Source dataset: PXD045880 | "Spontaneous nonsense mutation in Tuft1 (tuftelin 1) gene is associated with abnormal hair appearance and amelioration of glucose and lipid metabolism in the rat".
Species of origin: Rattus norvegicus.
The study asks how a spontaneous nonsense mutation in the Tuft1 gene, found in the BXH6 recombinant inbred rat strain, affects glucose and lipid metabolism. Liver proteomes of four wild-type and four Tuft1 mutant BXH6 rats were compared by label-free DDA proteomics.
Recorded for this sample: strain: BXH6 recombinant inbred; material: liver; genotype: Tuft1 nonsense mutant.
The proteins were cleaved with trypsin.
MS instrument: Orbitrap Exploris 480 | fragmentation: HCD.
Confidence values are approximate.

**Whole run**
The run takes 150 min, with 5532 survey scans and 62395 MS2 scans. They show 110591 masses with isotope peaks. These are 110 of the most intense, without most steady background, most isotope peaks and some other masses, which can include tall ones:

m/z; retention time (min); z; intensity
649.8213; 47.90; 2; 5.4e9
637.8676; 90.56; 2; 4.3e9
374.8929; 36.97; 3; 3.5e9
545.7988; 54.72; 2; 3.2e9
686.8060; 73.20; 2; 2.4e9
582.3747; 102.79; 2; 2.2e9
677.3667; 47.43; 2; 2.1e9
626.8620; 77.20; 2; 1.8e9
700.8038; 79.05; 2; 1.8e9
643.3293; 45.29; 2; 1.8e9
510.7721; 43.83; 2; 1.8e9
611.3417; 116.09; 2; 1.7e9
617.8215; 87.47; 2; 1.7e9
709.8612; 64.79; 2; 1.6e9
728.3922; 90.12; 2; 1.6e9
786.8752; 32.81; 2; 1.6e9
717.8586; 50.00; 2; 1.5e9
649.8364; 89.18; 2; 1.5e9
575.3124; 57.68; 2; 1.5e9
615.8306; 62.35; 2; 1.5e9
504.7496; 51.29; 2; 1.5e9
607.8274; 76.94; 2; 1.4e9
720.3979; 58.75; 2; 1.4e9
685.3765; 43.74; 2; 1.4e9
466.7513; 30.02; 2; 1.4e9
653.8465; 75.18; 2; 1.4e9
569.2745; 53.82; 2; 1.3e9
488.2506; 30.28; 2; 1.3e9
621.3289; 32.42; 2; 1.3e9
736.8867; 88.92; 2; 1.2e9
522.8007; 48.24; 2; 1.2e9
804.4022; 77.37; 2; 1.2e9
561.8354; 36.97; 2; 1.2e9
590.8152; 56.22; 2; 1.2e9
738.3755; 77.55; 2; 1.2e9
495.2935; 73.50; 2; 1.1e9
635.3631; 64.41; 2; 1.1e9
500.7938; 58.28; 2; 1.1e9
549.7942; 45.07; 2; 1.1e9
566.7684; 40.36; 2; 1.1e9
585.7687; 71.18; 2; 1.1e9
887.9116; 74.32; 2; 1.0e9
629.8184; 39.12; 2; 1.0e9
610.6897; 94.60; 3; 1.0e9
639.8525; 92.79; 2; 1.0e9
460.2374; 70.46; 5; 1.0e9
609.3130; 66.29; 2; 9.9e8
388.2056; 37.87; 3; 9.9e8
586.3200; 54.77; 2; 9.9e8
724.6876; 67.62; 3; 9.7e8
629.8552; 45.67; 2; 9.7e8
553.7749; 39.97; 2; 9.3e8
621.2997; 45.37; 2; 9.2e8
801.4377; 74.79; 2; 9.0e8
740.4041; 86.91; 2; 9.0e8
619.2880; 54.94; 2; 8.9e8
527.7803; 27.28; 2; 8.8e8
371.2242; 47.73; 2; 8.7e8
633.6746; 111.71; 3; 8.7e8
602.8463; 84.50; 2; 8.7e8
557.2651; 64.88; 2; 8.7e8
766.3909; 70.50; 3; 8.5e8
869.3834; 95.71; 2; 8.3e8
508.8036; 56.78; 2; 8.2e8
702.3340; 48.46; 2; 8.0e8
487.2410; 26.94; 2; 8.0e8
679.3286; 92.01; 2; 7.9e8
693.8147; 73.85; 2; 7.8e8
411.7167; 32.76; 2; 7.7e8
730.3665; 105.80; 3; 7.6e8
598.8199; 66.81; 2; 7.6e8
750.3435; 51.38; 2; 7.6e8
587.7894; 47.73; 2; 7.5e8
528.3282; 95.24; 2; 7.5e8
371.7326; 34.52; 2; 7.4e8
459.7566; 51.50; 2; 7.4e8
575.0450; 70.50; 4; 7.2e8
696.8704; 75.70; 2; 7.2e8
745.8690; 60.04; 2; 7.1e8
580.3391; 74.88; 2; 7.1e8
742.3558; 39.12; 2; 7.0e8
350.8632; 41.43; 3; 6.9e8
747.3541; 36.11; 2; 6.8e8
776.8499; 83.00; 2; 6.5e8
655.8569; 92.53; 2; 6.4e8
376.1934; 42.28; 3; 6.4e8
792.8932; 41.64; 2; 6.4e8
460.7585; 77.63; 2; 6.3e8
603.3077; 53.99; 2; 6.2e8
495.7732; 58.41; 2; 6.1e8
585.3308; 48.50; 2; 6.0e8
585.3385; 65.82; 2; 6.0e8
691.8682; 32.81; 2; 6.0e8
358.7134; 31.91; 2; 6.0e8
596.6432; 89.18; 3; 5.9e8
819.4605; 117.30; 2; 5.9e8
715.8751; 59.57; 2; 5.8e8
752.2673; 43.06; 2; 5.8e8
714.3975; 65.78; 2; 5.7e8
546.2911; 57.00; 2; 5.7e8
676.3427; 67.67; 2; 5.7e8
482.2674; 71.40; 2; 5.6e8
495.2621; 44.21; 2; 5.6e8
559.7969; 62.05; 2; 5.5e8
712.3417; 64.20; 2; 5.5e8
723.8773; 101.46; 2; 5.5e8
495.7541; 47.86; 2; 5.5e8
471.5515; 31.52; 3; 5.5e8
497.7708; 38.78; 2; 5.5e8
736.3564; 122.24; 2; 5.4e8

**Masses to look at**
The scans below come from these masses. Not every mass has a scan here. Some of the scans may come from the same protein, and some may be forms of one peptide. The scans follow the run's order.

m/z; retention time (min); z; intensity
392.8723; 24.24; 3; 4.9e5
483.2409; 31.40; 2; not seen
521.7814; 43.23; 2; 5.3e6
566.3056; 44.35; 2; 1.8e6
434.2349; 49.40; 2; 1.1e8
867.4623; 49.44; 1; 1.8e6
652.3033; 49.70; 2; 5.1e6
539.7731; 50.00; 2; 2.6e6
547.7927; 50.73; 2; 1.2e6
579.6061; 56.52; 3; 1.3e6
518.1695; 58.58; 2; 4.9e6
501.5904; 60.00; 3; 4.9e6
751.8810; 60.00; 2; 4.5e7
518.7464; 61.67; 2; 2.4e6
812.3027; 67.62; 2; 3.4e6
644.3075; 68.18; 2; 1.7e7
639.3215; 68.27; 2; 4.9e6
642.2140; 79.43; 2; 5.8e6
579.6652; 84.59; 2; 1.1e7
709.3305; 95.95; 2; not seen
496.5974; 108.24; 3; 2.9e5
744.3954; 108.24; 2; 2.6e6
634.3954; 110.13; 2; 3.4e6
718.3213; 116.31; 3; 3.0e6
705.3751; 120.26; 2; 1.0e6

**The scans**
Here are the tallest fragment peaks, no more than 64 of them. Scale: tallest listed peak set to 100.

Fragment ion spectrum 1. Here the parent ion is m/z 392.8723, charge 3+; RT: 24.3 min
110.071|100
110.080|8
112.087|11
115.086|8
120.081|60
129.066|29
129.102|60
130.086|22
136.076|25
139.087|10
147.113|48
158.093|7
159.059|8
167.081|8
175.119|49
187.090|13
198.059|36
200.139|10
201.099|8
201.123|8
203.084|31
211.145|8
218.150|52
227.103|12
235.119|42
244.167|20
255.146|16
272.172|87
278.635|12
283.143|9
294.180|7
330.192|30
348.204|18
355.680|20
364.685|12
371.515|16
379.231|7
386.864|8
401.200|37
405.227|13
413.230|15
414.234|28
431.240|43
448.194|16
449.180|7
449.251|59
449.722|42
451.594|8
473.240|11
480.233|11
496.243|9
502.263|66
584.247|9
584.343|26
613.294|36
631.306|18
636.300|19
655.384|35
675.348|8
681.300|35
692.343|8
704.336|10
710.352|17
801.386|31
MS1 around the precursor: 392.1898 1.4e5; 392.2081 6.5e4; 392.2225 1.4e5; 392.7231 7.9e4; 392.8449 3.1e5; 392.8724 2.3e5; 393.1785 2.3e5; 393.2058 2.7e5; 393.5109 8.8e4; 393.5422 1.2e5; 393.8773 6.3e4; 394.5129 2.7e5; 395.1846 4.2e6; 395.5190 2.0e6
Labelled peaks: 175.119 is y1, 272.172 is y2, 502.263 is y4, 631.306 is y5, 364.685 is y6++, 235.119 is b2, 348.204 is b3, 449.251 is b4, 675.348 is b6, 158.093 is y1-NH3, 255.146 is y2-NH3, 613.294 is y5-H2O, 710.352 is y6-H2O, 355.680 is y6-H2O++, 330.192 is b3-H2O, 431.240 is b4-H2O, 386.864 is precursor-H2O+++, 211.145 is internal-PL, 227.103 is internal-PE, 110.071 is immonium H, 112.087 is immonium R-NH3
Hits:
1) HPLTPETEPR [99%]
Source protein: Steryl-sulfatase (Sts, P15589)

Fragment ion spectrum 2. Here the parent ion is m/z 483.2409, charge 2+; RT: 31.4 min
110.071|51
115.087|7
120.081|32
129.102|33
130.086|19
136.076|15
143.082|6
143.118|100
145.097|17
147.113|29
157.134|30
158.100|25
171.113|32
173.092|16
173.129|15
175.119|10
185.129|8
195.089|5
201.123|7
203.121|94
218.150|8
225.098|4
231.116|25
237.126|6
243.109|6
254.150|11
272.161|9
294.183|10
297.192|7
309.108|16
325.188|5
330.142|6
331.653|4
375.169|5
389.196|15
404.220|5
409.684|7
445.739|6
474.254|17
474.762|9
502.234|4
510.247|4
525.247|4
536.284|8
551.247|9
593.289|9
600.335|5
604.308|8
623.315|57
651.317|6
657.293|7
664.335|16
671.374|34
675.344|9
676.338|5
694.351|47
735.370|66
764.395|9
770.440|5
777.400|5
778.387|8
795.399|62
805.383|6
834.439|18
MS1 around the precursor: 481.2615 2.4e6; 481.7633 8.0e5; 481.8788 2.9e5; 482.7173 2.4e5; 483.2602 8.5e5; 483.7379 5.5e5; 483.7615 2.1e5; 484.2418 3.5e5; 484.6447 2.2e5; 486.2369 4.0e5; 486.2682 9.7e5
Labelled peaks: 147.113 is y1, 551.247 is y4, 664.335 is y5, 735.370 is y6, 834.439 is y7, 231.116 is b2, 129.102 is y1-H2O, 130.086 is y1-NH3, 600.335 is y5-CH4SO, 671.374 is y6-CH4SO, 770.440 is y7-CH4SO, 203.121 is a2
Hits:
1) MVALM[+15.9949]QEK [90%]
Source protein: Uncharacterized protein (Myh1, F1LRV9)

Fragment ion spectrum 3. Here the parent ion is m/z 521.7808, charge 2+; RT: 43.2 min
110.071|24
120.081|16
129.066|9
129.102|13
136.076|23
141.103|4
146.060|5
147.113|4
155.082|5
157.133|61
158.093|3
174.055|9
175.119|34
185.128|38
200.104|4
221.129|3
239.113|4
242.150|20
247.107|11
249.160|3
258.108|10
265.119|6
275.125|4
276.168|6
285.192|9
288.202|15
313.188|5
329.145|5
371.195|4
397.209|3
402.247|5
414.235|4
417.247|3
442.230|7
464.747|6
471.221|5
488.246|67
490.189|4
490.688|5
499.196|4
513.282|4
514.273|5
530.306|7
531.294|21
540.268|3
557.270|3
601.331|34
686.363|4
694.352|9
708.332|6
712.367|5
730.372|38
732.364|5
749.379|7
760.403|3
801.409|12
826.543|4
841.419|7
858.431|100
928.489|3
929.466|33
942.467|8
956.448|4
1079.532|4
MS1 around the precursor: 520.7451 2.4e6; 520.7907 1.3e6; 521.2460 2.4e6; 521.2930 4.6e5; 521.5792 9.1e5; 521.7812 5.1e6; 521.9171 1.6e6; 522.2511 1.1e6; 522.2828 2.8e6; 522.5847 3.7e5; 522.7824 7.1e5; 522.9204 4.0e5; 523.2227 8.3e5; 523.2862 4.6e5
Labelled peaks: 175.119 is y1, 488.246 is y4, 601.331 is y5, 730.372 is y6, 801.409 is y7, 858.431 is y8, 929.466 is y9, 185.128 is b2, 242.150 is b3, 313.188 is b4, 442.230 is b5, 158.093 is y1-NH3, 471.221 is y4-NH3, 712.367 is y6-H2O, 157.133 is a2, 285.192 is a4, 414.235 is a5, 129.066 is internal-AG, 200.104 is internal-AGA, 258.108 is internal-GAE, 329.145 is internal-AGAE, 371.195 is internal-GAEL
Hits:
1) LAGAELPTDR [99%]
Source protein: Steryl-sulfatase (Sts, P15589)

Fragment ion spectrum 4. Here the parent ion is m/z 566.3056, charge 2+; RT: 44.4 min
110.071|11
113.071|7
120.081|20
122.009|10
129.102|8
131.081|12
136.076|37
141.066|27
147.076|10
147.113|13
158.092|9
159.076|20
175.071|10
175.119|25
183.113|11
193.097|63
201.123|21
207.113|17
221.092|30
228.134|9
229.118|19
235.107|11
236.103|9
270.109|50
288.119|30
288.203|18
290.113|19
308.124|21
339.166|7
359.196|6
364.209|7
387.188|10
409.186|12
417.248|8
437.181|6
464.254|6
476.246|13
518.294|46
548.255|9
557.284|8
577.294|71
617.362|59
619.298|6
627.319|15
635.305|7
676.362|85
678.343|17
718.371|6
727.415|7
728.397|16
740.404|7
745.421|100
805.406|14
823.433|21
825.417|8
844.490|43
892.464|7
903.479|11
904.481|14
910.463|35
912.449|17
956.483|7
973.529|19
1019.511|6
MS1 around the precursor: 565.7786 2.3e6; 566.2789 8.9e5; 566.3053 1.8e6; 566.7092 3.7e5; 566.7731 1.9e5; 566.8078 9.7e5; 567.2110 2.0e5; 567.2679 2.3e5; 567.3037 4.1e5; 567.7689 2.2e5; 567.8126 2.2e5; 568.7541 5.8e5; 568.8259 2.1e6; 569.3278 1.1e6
Labelled peaks: 175.119 is y1, 288.203 is y2, 417.248 is y3, 518.294 is y4, 617.362 is y5, 745.421 is y6, 844.490 is y7, 973.529 is y8, 159.076 is b2, 288.119 is b3, 387.188 is b4, 158.092 is y1-NH3, 727.415 is y6-H2O, 728.397 is y6-NH3, 364.209 is y6-H2O++, 141.066 is b2-H2O, 270.109 is b3-H2O, 131.081 is a2
Hits:
1) GTEVQVTELR [99%]
Source protein: Keratin, type I cytoskeletal 20 (Krt20, P25030) (or a close relative)
Another precursor seems to contribute: GYSFVTTAER/2 at m/z 565.78, with 221.092 is b2, 308.124 is b3, 476.246 is y4, 577.294 is y5, 676.362 is y6, 823.433 is y7, 910.463 is y8

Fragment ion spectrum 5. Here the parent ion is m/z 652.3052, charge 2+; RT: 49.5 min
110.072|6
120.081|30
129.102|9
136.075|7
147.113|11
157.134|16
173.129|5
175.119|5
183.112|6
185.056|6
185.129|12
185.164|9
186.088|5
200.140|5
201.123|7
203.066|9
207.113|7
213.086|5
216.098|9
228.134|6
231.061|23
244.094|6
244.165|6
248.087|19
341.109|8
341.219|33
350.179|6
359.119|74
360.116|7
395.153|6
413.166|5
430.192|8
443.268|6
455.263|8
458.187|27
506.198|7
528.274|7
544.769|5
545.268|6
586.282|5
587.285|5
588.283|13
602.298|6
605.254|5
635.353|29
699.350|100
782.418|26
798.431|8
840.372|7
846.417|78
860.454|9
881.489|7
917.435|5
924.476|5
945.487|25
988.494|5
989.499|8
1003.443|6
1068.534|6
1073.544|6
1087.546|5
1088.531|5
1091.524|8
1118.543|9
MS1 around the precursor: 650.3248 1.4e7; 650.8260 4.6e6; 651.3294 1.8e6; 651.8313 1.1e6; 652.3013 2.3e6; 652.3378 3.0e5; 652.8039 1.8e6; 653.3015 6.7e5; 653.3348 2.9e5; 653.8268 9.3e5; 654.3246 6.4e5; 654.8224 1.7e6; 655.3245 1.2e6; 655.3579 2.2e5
Labelled peaks: 147.113 is y1, 244.165 is y2, 341.219 is y3, 455.263 is y4, 602.298 is y5, 699.350 is y6, 350.179 is y6++, 846.417 is y7, 945.487 is y8, 1073.544 is y9, 231.061 is b2, 359.119 is b3, 458.187 is b4, 605.254 is b5, 129.102 is y1-H2O, 635.353 is y6-CH4SO, 782.418 is y7-CH4SO, 881.489 is y8-CH4SO, 586.282 is y10-NH3++, 341.109 is b3-H2O, 203.066 is a2, 430.192 is a4, 200.140 is internal-QV-CO, 216.098 is internal-DQ-CO, 228.134 is internal-QV, 244.094 is internal-DQ, 120.081 is immonium F
Hits:
1) DDQVFPM[+15.9949]NPPK [99%]
Source protein: Uncharacterized protein (Myh1, F1LRV9)

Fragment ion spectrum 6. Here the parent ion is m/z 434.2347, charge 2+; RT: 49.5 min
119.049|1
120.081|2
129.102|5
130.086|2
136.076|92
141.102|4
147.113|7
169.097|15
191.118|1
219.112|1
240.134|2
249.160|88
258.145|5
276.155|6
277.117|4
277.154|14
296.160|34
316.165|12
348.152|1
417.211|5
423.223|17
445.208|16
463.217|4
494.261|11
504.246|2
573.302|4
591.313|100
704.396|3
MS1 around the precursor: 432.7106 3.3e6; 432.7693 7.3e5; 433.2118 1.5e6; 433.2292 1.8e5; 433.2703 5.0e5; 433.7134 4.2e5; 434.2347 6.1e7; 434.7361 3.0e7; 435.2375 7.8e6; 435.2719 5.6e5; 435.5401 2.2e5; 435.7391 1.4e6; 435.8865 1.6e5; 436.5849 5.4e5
Labelled peaks: 147.113 is y1, 276.155 is y2, 423.223 is y3, 494.261 is y4, 591.313 is y5, 296.160 is y5++, 704.396 is y6, 277.154 is b2, 129.102 is y1-H2O, 130.086 is y1-NH3, 258.145 is y2-H2O, 573.302 is y5-H2O, 249.160 is a2, 141.102 is internal-PA-CO, 169.097 is internal-PA, 191.118 is internal-AF-CO, 219.112 is internal-AF, 277.117 is internal-FE, 316.165 is internal-PAF, 445.208 is internal-PAFE, 120.081 is immonium F, 136.076 is immonium Y
Hits:
1) YLPAFEK [99%]
Source protein: Glutathione S-transferase alpha-1 (Gsta1, P00502) (or a close relative)

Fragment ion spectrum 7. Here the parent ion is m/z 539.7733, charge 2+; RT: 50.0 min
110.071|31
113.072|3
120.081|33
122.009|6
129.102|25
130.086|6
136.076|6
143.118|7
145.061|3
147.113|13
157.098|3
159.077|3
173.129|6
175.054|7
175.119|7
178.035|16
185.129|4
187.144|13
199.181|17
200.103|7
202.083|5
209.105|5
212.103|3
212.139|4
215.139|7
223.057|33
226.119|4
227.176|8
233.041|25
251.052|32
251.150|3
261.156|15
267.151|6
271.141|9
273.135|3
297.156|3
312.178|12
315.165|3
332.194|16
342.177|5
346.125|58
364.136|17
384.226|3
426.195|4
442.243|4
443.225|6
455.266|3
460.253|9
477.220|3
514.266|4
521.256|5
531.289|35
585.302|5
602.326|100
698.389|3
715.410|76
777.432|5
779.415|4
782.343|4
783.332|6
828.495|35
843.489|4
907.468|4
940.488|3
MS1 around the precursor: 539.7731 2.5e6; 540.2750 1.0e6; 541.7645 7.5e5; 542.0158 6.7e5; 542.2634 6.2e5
Labelled peaks: 147.113 is y1, 261.156 is y2, 332.194 is y3, 460.253 is y4, 531.289 is y5, 602.326 is y6, 715.410 is y7, 828.495 is y8, 251.052 is b2, 364.136 is b3, 477.220 is b4, 129.102 is y1-H2O, 130.086 is y1-NH3, 315.165 is y3-NH3, 442.243 is y4-H2O, 443.225 is y4-NH3, 514.266 is y5-NH3, 585.302 is y6-NH3, 698.389 is y7-NH3, 233.041 is b2-H2O, 346.125 is b3-H2O, 122.009 is a1, 223.057 is a2, 185.129 is internal-LA, 187.144 is internal-TL-CO, 199.181 is internal-LL-CO, 200.103 is internal-AQ, 215.139 is internal-TL, 227.176 is internal-LL, 271.141 is internal-AAQ, 342.177 is internal-AAQA, 384.226 is internal-LAAQ
Hits:
1) C[+45.9877]TLLAAQANK [99%]
Source protein: Ankyrin repeat and FYVE domain containing 1 (Ankfy1, A0A8I5Y6Q8)

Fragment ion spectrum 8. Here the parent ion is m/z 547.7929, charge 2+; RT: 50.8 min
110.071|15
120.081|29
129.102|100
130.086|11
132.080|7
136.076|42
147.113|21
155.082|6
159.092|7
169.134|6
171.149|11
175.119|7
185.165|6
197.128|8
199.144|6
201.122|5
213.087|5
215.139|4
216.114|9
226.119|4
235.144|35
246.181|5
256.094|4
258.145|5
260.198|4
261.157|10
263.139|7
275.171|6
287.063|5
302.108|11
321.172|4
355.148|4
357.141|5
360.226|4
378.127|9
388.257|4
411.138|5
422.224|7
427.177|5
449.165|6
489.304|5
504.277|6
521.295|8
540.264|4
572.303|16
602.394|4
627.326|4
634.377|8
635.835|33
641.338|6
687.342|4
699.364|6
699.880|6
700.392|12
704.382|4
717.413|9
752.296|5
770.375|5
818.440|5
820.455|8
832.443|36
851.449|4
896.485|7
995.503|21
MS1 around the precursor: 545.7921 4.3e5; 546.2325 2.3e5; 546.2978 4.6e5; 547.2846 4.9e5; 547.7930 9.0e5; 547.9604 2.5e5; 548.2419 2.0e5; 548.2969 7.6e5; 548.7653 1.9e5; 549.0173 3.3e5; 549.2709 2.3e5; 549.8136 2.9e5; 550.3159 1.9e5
Labelled peaks: 147.113 is y1, 275.171 is y2, 388.257 is y3, 489.304 is y4, 717.413 is y6, 832.443 is y7, 995.503 is y8, 263.139 is b2, 129.102 is y1-H2O, 130.086 is y1-NH3, 258.145 is y2-NH3, 700.392 is y6-NH3, 235.144 is a2, 136.076 is immonium Y
Hits:
1) VYDDLTLQK [99%]
Source protein: Keratin, type I cytoskeletal 20 (Krt20, P25030) (or a close relative)

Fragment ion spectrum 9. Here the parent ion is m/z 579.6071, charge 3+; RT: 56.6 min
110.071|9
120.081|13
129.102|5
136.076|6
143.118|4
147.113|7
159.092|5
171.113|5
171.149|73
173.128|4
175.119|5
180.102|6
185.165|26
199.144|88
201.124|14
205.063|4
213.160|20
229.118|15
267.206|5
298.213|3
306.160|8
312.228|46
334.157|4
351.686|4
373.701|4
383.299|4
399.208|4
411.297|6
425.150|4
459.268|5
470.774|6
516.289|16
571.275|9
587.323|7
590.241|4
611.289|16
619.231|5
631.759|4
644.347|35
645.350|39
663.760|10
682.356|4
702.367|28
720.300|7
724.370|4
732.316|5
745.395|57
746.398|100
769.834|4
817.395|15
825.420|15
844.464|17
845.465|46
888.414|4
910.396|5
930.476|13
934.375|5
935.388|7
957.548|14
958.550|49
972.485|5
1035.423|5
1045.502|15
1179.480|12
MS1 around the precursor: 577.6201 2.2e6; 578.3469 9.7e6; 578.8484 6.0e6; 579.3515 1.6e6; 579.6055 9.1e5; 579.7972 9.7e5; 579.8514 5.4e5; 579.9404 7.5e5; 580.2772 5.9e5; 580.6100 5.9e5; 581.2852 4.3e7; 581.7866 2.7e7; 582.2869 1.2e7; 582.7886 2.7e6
Labelled peaks: 147.113 is y1, 425.150 is y3, 619.231 is y5, 732.316 is y6, 934.375 is y8, 1035.423 is y9, 1179.480 is y11, 590.241 is y11++, 663.760 is y12++, 720.300 is y13++, 769.834 is y14++, 199.144 is b2, 298.213 is b3, 411.297 is b4, 129.102 is y1-H2O, 631.759 is y12-CH4SO++, 171.149 is a2, 383.299 is a4, 110.071 is immonium H
Hits:
1) VVVLM[+15.9949]GSTSDLGHC[+45.9877]EK [99%]
Source protein: Bifunctional phosphoribosylaminoimidazole carboxylase/phosphoribosylaminoimidazole succinocarboxamide synthetase (Paics, P51583)
Another precursor seems to contribute: VVLVTGAGGGLGR/2 at m/z 578.35, with 175.119 is y1, 312.228 is b3, 459.268 is y5, 516.289 is y6, 587.323 is y7, 644.347 is y8, 745.395 is y9, 844.464 is y10, 957.548 is y11

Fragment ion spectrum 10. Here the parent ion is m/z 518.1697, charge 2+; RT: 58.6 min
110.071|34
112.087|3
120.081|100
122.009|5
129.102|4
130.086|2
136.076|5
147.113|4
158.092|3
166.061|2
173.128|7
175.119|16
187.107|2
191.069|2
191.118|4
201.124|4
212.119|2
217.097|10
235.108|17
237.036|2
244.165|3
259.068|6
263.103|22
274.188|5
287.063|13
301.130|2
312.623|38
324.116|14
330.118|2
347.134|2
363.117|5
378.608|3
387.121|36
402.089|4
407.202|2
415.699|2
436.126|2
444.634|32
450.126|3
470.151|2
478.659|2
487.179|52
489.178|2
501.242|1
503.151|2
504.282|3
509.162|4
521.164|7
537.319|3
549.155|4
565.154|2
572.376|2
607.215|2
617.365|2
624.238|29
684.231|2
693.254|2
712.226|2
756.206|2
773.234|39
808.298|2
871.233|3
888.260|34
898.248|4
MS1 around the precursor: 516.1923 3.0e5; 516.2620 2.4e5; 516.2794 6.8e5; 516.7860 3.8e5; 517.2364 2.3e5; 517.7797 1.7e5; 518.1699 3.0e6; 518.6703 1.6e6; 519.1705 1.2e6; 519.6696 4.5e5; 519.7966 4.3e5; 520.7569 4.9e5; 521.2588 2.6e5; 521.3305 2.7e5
Labelled peaks: 175.119 is y1, 324.116 is y2, 487.179 is y3, 624.238 is y4, 312.623 is y4++, 773.234 is y5, 387.121 is y5++, 888.260 is y6, 444.634 is y6++, 263.103 is b2, 549.155 is b4, 712.226 is b5, 158.092 is y1-NH3, 470.151 is y3-NH3, 607.215 is y4-NH3, 756.206 is y5-NH3, 378.608 is y5-NH3++, 871.233 is y6-NH3, 436.126 is y6-NH3++, 235.108 is a2, 521.164 is a4, 684.231 is a5, 509.162 is precursor-H2O++, 259.068 is internal-C[+45.9877]H-CO, 287.063 is internal-C[+45.9877]H, 301.130 is internal-HY, 402.089 is internal-DC[+45.9877]H, 450.126 is internal-C[+45.9877]HY, 565.154 is internal-DC[+45.9877]HY, 110.071 is immonium H, 112.087 is immonium R-NH3, 120.081 is immonium F, 136.076 is immonium Y
Hits:
1) FDC[+45.9877]HYC[+45.9877]R [99%]
Source protein: Four and a half LIM domains protein 1 (Fhl1, Q9WUH4)

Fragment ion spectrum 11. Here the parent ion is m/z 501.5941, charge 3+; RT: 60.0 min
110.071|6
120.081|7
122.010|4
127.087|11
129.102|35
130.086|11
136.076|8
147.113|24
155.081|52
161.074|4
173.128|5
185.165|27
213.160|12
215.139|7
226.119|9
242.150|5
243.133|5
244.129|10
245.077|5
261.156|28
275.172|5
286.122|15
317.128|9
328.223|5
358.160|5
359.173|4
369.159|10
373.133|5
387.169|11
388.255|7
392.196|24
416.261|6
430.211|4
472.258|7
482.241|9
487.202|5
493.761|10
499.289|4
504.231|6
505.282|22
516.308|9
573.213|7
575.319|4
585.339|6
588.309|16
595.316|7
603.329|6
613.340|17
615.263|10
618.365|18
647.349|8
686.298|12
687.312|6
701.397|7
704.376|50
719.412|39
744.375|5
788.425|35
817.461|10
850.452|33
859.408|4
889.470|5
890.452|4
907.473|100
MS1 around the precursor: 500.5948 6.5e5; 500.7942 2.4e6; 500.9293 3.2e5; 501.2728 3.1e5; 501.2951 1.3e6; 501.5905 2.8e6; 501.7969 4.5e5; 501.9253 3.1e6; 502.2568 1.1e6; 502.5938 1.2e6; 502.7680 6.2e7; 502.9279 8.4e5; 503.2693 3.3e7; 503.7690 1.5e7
Labelled peaks: 147.113 is y1, 275.172 is y2, 388.255 is y3, 516.308 is y4, 647.349 is y5, 704.376 is y6, 817.461 is y7, 243.133 is b2, 358.160 is b3, 487.202 is b4, 615.263 is b5, 686.298 is b6, 129.102 is y1-H2O, 130.086 is y1-NH3, 499.289 is y4-NH3, 215.139 is a2
Hits:
1) IEDEQALGMQLQK [90%]
Source protein: Uncharacterized protein (Myh1, F1LRV9)

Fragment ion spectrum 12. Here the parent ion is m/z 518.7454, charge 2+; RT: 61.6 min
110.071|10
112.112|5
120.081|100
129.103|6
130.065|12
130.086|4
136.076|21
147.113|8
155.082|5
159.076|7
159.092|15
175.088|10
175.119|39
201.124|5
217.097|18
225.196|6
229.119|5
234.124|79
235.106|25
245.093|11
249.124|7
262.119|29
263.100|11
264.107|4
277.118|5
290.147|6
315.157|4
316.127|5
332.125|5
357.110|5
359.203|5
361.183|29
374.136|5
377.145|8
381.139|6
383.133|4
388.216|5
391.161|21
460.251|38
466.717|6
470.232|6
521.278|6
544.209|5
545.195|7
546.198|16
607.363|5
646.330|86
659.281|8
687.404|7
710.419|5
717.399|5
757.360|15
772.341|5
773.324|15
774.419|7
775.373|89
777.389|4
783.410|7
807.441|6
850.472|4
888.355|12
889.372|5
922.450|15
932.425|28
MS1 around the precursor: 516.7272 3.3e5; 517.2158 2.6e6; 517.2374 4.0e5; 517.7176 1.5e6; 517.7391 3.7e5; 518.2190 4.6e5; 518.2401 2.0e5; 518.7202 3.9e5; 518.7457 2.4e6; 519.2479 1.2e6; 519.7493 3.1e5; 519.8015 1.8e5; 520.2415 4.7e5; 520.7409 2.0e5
Labelled peaks: 175.119 is y1, 290.147 is y2, 361.183 is y3, 460.251 is y4, 646.330 is y5, 775.373 is y6, 262.119 is b2, 391.161 is b3, 315.157 is y5-NH3++, 757.360 is y6-H2O, 245.093 is b2-NH3, 374.136 is b3-NH3, 659.281 is b5-NH3, 234.124 is a2, 249.124 is internal-FE-CO, 277.118 is internal-FE, 316.127 is internal-EW, 120.081 is immonium F, 159.092 is immonium W
Hits:
1) NFEWVADR [99%]
Source protein: Bifunctional phosphoribosylaminoimidazole carboxylase/phosphoribosylaminoimidazole succinocarboxamide synthetase (Paics, P51583)

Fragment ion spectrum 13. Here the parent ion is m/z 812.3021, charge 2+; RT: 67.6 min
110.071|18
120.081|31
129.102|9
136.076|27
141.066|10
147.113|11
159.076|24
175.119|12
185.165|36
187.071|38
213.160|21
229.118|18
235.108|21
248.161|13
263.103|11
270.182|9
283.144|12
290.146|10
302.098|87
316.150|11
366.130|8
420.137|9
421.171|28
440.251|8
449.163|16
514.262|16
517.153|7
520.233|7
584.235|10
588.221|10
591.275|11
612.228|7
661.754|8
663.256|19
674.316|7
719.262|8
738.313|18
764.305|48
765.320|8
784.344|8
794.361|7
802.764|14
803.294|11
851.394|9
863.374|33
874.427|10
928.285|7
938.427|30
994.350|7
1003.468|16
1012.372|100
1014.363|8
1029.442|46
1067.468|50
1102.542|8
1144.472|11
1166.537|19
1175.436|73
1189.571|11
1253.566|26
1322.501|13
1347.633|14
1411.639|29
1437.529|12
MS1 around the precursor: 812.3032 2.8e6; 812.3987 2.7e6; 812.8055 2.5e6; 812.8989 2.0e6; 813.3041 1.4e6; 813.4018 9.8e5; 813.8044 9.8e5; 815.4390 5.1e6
Labelled peaks: 147.113 is y1, 248.161 is y2, 514.262 is y4, 663.256 is y5, 764.305 is y6, 863.374 is y7, 1012.372 is y8, 1175.436 is y9, 588.221 is y9++, 1322.501 is y10, 661.754 is y10++, 1437.529 is y11, 719.262 is y11++, 187.071 is b2, 302.098 is b3, 449.163 is b4, 612.228 is b5, 129.102 is y1-H2O, 994.350 is y8-H2O, 159.076 is a2, 421.171 is a4, 584.235 is a5, 803.294 is precursor-H2O++, 235.108 is internal-DF-CO, 263.103 is internal-DF, 517.153 is internal-TC[+45.9877]HE, 110.071 is immonium H, 120.081 is immonium F, 136.076 is immonium Y
Hits:
1) GEDFYC[+45.9877]VTC[+45.9877]HETK [99%]
Source protein: Four and a half LIM domains protein 1 (Fhl1, Q9WUH4)

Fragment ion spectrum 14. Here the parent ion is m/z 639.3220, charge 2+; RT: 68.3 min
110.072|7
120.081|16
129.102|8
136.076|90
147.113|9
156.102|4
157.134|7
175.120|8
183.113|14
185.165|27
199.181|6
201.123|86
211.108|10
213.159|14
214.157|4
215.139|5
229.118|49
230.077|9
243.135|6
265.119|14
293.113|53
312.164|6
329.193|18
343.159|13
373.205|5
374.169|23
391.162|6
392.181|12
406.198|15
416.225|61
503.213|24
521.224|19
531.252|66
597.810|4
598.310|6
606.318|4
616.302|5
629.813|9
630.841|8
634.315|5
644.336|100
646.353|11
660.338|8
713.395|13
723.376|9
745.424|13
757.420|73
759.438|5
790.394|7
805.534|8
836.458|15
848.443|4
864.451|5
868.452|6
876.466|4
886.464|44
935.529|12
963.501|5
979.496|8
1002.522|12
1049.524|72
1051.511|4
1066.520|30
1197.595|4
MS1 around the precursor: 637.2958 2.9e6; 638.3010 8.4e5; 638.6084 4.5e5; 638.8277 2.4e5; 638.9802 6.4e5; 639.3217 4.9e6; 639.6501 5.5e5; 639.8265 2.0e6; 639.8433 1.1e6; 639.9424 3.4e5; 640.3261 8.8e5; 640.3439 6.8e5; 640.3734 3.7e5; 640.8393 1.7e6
Labelled peaks: 175.120 is y1, 329.193 is y3, 416.225 is y4, 531.252 is y5, 644.336 is y6, 757.420 is y7, 886.464 is y8, 1049.524 is y9, 229.118 is b2, 392.181 is b3, 521.224 is b4, 312.164 is y3-NH3, 868.452 is y8-H2O, 211.108 is b2-H2O, 374.169 is b3-H2O, 503.213 is b4-H2O, 616.302 is b5-H2O, 201.123 is a2, 215.139 is internal-EL-CO, 243.135 is internal-EL, 265.119 is internal-YE-CO, 293.113 is internal-YE, 406.198 is internal-YEL, 136.076 is immonium Y
Hits:
1) EVYELLDSPGR [99%]
Source protein: Bifunctional phosphoribosylaminoimidazole carboxylase/phosphoribosylaminoimidazole succinocarboxamide synthetase (Paics, P51583)

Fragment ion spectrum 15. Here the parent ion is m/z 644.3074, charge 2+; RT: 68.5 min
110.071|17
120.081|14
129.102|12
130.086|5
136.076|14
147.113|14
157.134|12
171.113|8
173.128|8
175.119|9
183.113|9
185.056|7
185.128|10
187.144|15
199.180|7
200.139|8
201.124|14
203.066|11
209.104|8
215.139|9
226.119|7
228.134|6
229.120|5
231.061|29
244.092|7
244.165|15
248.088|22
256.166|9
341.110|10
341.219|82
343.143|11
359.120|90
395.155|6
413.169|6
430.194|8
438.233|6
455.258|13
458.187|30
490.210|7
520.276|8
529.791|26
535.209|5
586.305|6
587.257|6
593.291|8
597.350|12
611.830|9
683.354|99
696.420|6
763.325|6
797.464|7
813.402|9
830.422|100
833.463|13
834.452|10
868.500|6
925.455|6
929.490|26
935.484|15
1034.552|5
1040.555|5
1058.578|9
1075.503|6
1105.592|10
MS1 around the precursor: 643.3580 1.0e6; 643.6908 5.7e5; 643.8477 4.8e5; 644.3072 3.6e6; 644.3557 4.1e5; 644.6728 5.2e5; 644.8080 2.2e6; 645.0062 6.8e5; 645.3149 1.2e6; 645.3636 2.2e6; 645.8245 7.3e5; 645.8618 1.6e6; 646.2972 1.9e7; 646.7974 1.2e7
Against scan 5, the neutral mass is about 16.00 Da lighter. The peaks in common include scan 5's b2, b3, b4, y1, y2, y3 and y4. Shifted by that mass: that scan's y5 to 586.305, y6 to 683.354, y7 to 830.422, y8 to 929.490.
Labelled peaks: 147.113 is y1, 244.165 is y2, 341.219 is y3, 455.258 is y4, 586.305 is y5, 683.354 is y6, 830.422 is y7, 929.490 is y8, 231.061 is b2, 359.120 is b3, 458.187 is b4, 129.102 is y1-H2O, 130.086 is y1-NH3, 438.233 is y4-NH3, 813.402 is y7-NH3, 341.110 is b3-H2O, 203.066 is a2, 430.194 is a4, 200.139 is internal-QV-CO, 228.134 is internal-QV, 244.092 is internal-DQ, 343.143 is internal-PMN, 490.210 is internal-FPMN, 120.081 is immonium F
Hits:
1) DDQVFPMNPPK [99%]
Source protein: Uncharacterized protein (Myh1, F1LRV9)

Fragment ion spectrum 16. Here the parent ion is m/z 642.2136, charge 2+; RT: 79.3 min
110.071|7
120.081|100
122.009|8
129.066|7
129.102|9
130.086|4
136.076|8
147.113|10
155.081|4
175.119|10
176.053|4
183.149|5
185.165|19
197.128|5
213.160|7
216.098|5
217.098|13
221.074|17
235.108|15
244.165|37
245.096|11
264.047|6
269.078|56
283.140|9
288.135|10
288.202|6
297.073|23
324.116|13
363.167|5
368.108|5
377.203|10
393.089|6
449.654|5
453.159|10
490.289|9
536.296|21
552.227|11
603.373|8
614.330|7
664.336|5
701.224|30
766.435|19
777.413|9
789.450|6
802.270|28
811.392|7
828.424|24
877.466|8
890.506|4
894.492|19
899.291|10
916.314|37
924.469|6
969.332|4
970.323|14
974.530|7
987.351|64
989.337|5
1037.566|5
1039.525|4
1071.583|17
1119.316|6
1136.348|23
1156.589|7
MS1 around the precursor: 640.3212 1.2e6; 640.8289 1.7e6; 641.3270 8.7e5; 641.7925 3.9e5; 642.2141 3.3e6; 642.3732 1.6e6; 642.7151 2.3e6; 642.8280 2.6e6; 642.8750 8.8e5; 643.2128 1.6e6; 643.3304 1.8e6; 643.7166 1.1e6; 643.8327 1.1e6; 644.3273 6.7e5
Labelled peaks: 175.119 is y1, 324.116 is y2, 453.159 is y3, 552.227 is y4, 701.224 is y5, 802.270 is y6, 916.314 is y7, 987.351 is y8, 1136.348 is y9, 297.073 is b2, 368.108 is b3, 899.291 is y7-NH3, 449.654 is y7-H2O++, 969.332 is y8-H2O, 970.323 is y8-NH3, 1119.316 is y9-NH3, 269.078 is a2, 216.098 is internal-NT, 120.081 is immonium F
Hits:
1) FC[+45.9877]ANTC[+45.9877]VEC[+45.9877]R [99%]
Source protein: Four and a half LIM domains protein 1 (Fhl1, Q9WUH4)

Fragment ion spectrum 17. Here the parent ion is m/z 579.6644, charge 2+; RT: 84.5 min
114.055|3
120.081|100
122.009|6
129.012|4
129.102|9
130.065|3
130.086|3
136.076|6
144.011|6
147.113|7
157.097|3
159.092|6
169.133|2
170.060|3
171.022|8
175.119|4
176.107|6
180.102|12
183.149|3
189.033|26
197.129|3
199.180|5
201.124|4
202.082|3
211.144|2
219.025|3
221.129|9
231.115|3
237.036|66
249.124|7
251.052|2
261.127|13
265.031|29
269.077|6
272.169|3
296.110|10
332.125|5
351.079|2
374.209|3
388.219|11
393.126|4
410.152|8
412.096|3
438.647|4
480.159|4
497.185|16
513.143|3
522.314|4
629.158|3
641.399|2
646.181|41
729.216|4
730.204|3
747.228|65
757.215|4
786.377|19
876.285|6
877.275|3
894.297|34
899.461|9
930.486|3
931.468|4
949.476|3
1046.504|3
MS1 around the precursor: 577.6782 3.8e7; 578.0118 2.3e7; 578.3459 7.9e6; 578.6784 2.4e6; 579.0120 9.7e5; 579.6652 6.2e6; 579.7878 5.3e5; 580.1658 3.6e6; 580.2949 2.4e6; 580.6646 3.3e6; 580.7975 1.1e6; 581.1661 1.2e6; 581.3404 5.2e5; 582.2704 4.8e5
Labelled peaks: 147.113 is y1, 296.110 is y2, 410.152 is y3, 497.185 is y4, 646.181 is y5, 747.228 is y6, 894.297 is y7, 265.031 is b2, 412.096 is b3, 513.143 is b4, 129.102 is y1-H2O, 130.086 is y1-NH3, 393.126 is y3-NH3, 480.159 is y4-NH3, 629.158 is y5-NH3, 729.216 is y6-H2O, 730.204 is y6-NH3, 876.285 is y7-H2O, 877.275 is y7-NH3, 438.647 is y7-H2O++, 237.036 is a2, 202.082 is internal-SN, 221.129 is internal-FT-CO, 231.115 is internal-FT-H2O, 249.124 is internal-FT, 251.052 is internal-TC[+45.9877], 351.079 is internal-C[+45.9877]SN, 120.081 is immonium F
Hits:
1) DC[+45.9877]FTC[+45.9877]SNC[+45.9877]K [99%]
Source protein: Four and a half LIM domains protein 1 (Fhl1, Q9WUH4)
Another precursor seems to contribute: IM[+15.9949]LPWDPSGK/2 at m/z 580.30, with 261.127 is b2, 374.209 is b3, 388.219 is y4, 786.377 is y7, 899.461 is y8, 1046.504 is y9

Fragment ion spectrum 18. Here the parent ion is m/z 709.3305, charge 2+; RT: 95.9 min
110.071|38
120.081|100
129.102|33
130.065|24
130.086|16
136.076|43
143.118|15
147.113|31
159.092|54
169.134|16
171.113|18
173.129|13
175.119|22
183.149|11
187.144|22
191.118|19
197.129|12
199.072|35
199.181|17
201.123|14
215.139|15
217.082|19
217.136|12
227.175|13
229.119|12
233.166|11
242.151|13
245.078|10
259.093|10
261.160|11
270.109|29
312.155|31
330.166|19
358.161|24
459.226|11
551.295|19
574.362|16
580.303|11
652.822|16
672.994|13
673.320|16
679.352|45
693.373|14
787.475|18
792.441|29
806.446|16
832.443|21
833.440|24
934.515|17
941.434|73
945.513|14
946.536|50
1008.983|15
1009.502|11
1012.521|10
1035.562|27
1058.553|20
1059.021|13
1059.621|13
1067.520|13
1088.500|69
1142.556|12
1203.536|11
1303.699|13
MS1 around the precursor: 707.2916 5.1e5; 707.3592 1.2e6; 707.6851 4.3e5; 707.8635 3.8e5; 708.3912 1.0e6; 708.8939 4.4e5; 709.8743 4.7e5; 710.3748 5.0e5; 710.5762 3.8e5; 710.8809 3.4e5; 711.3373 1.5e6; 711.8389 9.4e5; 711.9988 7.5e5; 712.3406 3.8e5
Labelled peaks: 175.119 is y1, 551.295 is y4, 679.352 is y5, 792.441 is y6, 941.434 is y7, 1088.500 is y8, 217.082 is b2, 330.166 is b3, 199.072 is b2-H2O, 312.155 is b3-H2O, 459.226 is b4-H2O, 120.081 is immonium F, 136.076 is immonium Y
Hits:
1) ESIFC[+45.9877]IQYNVR [90%]
Source protein: Uncharacterized protein (Myh1, F1LRV9)

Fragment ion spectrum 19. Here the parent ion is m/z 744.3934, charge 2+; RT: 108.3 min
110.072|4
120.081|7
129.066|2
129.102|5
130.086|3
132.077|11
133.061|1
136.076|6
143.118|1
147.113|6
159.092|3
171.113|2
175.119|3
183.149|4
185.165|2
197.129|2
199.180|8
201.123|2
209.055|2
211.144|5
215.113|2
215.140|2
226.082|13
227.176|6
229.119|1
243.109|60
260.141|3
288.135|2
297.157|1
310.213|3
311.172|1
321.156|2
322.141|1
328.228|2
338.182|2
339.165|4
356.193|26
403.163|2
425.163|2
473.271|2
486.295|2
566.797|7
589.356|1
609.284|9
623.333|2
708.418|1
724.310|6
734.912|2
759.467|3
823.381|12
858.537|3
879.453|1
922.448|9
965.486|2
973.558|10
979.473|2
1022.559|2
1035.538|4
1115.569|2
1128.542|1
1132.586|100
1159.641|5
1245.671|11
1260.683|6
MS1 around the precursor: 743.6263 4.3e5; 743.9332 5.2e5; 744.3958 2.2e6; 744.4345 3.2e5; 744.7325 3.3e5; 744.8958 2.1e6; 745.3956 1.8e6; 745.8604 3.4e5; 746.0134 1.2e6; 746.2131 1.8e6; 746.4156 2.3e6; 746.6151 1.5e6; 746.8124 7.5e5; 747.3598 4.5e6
Labelled peaks: 175.119 is y1, 425.163 is y3, 609.284 is y5, 724.310 is y6, 823.381 is y7, 922.448 is y8, 1035.538 is y9, 1132.586 is y10, 566.797 is y10++, 1245.671 is y11, 623.333 is y11++, 243.109 is b2, 356.193 is b3, 1115.569 is y10-NH3, 226.082 is b2-NH3, 338.182 is b3-H2O, 339.165 is b3-NH3, 215.113 is a2, 183.149 is internal-LP-CO, 211.144 is internal-LP, 310.213 is internal-PLV
Hits:
1) NQLPLVVDAIC[+45.9877]TR [99%]
Source protein: Ankyrin repeat and FYVE domain containing 1 (Ankfy1, A0A8I5Y6Q8)

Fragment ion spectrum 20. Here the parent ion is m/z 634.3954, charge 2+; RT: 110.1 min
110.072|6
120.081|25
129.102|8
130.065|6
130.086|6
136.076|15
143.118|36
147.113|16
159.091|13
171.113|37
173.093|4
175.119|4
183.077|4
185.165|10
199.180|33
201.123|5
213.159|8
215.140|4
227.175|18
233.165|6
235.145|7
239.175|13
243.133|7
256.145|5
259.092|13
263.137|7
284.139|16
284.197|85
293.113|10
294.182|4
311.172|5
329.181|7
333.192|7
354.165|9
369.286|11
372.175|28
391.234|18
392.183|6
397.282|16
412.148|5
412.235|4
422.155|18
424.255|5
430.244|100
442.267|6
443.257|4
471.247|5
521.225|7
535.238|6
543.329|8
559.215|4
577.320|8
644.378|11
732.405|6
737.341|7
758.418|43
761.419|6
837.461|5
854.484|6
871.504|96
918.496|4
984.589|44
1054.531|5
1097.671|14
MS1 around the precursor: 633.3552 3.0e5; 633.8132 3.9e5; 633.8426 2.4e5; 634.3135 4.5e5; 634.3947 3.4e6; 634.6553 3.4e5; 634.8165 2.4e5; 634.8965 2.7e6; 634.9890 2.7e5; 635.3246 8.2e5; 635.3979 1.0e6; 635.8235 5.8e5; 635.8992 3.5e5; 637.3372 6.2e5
Labelled peaks: 147.113 is y1, 333.192 is y2, 430.244 is y3, 543.329 is y4, 644.378 is y5, 758.418 is y6, 871.504 is y7, 984.589 is y8, 1097.671 is y9, 171.113 is b2, 284.197 is b3, 397.282 is b4, 129.102 is y1-H2O, 130.086 is y1-NH3, 412.235 is y3-H2O, 854.484 is y7-NH3, 143.118 is a2, 369.286 is a4, 199.180 is internal-LL-CO, 215.140 is internal-TL, 227.175 is internal-LL, 256.145 is internal-PW-CO, 284.139 is internal-PW, 311.172 is internal-INT-H2O, 329.181 is internal-INT, 442.267 is internal-IINT, 159.091 is immonium W
Hits:
1) GLLIINTLPWK [99%]
Source protein: Alpha-mannosidase 2C1 (Man2c1, F1LPQ3)

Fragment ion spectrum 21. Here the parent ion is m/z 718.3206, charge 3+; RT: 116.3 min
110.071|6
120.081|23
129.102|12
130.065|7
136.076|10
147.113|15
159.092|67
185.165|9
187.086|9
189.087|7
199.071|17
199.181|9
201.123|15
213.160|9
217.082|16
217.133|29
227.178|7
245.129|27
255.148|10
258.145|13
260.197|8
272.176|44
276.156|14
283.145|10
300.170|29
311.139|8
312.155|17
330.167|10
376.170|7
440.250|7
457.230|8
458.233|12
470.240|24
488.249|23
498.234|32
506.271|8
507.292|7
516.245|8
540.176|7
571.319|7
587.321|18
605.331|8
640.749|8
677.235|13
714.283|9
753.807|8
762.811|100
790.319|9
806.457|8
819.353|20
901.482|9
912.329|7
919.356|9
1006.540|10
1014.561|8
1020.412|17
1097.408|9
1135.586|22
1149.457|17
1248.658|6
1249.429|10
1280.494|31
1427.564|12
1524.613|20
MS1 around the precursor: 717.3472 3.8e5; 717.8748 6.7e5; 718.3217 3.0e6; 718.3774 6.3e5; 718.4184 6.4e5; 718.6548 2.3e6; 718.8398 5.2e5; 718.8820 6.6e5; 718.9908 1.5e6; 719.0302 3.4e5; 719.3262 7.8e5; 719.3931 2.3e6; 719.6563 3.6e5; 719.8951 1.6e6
Labelled peaks: 147.113 is y1, 276.156 is y2, 540.176 is y4, 677.235 is y5, 790.319 is y6, 919.356 is y7, 1020.412 is y8, 1149.457 is y9, 1280.494 is y10, 640.749 is y10++, 1427.564 is y11, 714.283 is y11++, 1524.613 is y12, 762.811 is y12++, 819.353 is y13++, 217.082 is b2, 330.167 is b3, 516.245 is b4, 129.102 is y1-H2O, 258.145 is y2-H2O, 187.086 is y3-H2O++, 753.807 is y12-H2O++, 199.071 is b2-H2O, 312.155 is b3-H2O, 498.234 is b4-H2O, 189.087 is a2, 488.249 is a4, 201.123 is internal-SI, 217.133 is internal-PF-CO, 245.129 is internal-PF, 272.176 is internal-IW-CO, 300.170 is internal-IW, 376.170 is internal-PFM, 110.071 is immonium H, 120.081 is immonium F, 159.092 is immonium W
Hits:
1) ESIWLPFMETELHC[+45.9877]DEK [99%]
Source protein: Serine hydrolase RBBP9 (Rbbp9, O88350)

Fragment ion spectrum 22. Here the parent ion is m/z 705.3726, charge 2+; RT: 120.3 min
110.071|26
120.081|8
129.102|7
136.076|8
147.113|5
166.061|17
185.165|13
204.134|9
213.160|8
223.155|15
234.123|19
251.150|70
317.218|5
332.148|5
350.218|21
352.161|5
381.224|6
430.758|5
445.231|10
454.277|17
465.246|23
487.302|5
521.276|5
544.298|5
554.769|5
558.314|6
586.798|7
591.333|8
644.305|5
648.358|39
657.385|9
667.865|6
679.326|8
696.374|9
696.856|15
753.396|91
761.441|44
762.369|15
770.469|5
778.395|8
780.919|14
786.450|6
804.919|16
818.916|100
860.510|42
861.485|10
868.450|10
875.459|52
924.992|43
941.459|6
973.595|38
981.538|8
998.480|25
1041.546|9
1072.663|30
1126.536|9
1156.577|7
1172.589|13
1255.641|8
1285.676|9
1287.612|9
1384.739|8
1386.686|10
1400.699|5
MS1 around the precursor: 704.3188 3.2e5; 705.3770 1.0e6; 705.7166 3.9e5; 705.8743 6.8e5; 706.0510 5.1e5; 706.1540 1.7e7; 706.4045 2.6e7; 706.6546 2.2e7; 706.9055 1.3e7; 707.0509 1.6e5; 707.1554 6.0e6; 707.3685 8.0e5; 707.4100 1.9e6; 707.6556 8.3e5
Labelled peaks: 679.326 is y5, 778.395 is y6, 941.459 is y7, 998.480 is y8, 1126.536 is y9, 554.769 is y9-H2O++, 696.856 is precursor-NH3++, 136.076 is immonium Y
Hits:
1) LGLQGYVLELC[+45.9877]R [90%]
Source protein: Myosin-binding protein H (Mybph, G3V6F1)

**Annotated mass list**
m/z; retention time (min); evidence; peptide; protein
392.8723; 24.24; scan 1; HPLTPETEPR; Sts
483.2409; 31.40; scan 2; MVALM[+15.9949]QEK; Myh1
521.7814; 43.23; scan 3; LAGAELPTDR; Sts
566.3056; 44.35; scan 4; GTEVQVTELR; Krt20 (or a close relative)
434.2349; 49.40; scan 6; YLPAFEK; Gsta1 (or a close relative)
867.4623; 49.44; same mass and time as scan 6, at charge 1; YLPAFEK; Gsta1 (or a close relative)
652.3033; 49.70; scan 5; DDQVFPM[+15.9949]NPPK; Myh1
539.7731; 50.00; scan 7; C[+45.9877]TLLAAQANK; Ankfy1
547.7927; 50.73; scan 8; VYDDLTLQK; Krt20 (or a close relative)
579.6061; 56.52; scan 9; VVVLM[+15.9949]GSTSDLGHC[+45.9877]EK; Paics
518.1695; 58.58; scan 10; FDC[+45.9877]HYC[+45.9877]R; Fhl1
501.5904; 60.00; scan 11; IEDEQALGMQLQK; Myh1
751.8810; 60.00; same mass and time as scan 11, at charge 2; IEDEQALGMQLQK; Myh1
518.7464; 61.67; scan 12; NFEWVADR; Paics
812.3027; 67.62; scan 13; GEDFYC[+45.9877]VTC[+45.9877]HETK; Fhl1
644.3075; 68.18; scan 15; DDQVFPMNPPK; Myh1
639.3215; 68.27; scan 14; EVYELLDSPGR; Paics
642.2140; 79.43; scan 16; FC[+45.9877]ANTC[+45.9877]VEC[+45.9877]R; Fhl1
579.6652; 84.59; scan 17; DC[+45.9877]FTC[+45.9877]SNC[+45.9877]K; Fhl1
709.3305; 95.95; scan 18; ESIFC[+45.9877]IQYNVR; Myh1
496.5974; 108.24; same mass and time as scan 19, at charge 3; NQLPLVVDAIC[+45.9877]TR; Ankfy1
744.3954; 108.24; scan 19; NQLPLVVDAIC[+45.9877]TR; Ankfy1
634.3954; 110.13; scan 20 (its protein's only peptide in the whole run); GLLIINTLPWK; Man2c1 (rests on one peptide)
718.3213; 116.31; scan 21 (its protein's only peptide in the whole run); ESIWLPFMETELHC[+45.9877]DEK; Rbbp9 (rests on one peptide)
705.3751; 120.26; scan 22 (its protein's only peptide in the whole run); LGLQGYVLELC[+45.9877]R; Mybph (rests on one peptide)

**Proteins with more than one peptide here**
- Scans 1 and 3: 2 peptides of Steryl-sulfatase (Sts, P15589). These scans cover residues 409-418 and 512-521 of its 577 residues.
- Scans 2, 5, 11, 15 and 18: 4 peptides of Uncharacterized protein (Myh1, F1LRV9). These scans cover residues 75-85, 817-827, 885-892 and 1102-1114 of its 1943 residues.
- Scans 4 and 8: 2 peptides of Keratin, type I cytoskeletal 20 (Krt20, P25030). These scans cover residues 184-192 and 286-295 of its 429 residues.
- Scans 7 and 19: 2 peptides of Ankyrin repeat and FYVE domain containing 1 (Ankfy1, A0A8I5Y6Q8). These scans cover residues 44-53 and 675-687 of its 1179 residues.
- Scans 9, 12 and 14: 3 peptides of Bifunctional phosphoribosylaminoimidazole carboxylase/phosphoribosylaminoimidazole succinocarboxamide synthetase (Paics, P51583). These scans cover residues 20-30, 248-255 and 268-283 of its 425 residues.
- Scans 10, 13, 16 and 17: 4 peptides of Four and a half LIM domains protein 1 (Fhl1, Q9WUH4). These scans cover residues 5-11, 35-44, 125-133 and 145-157 of its 280 residues.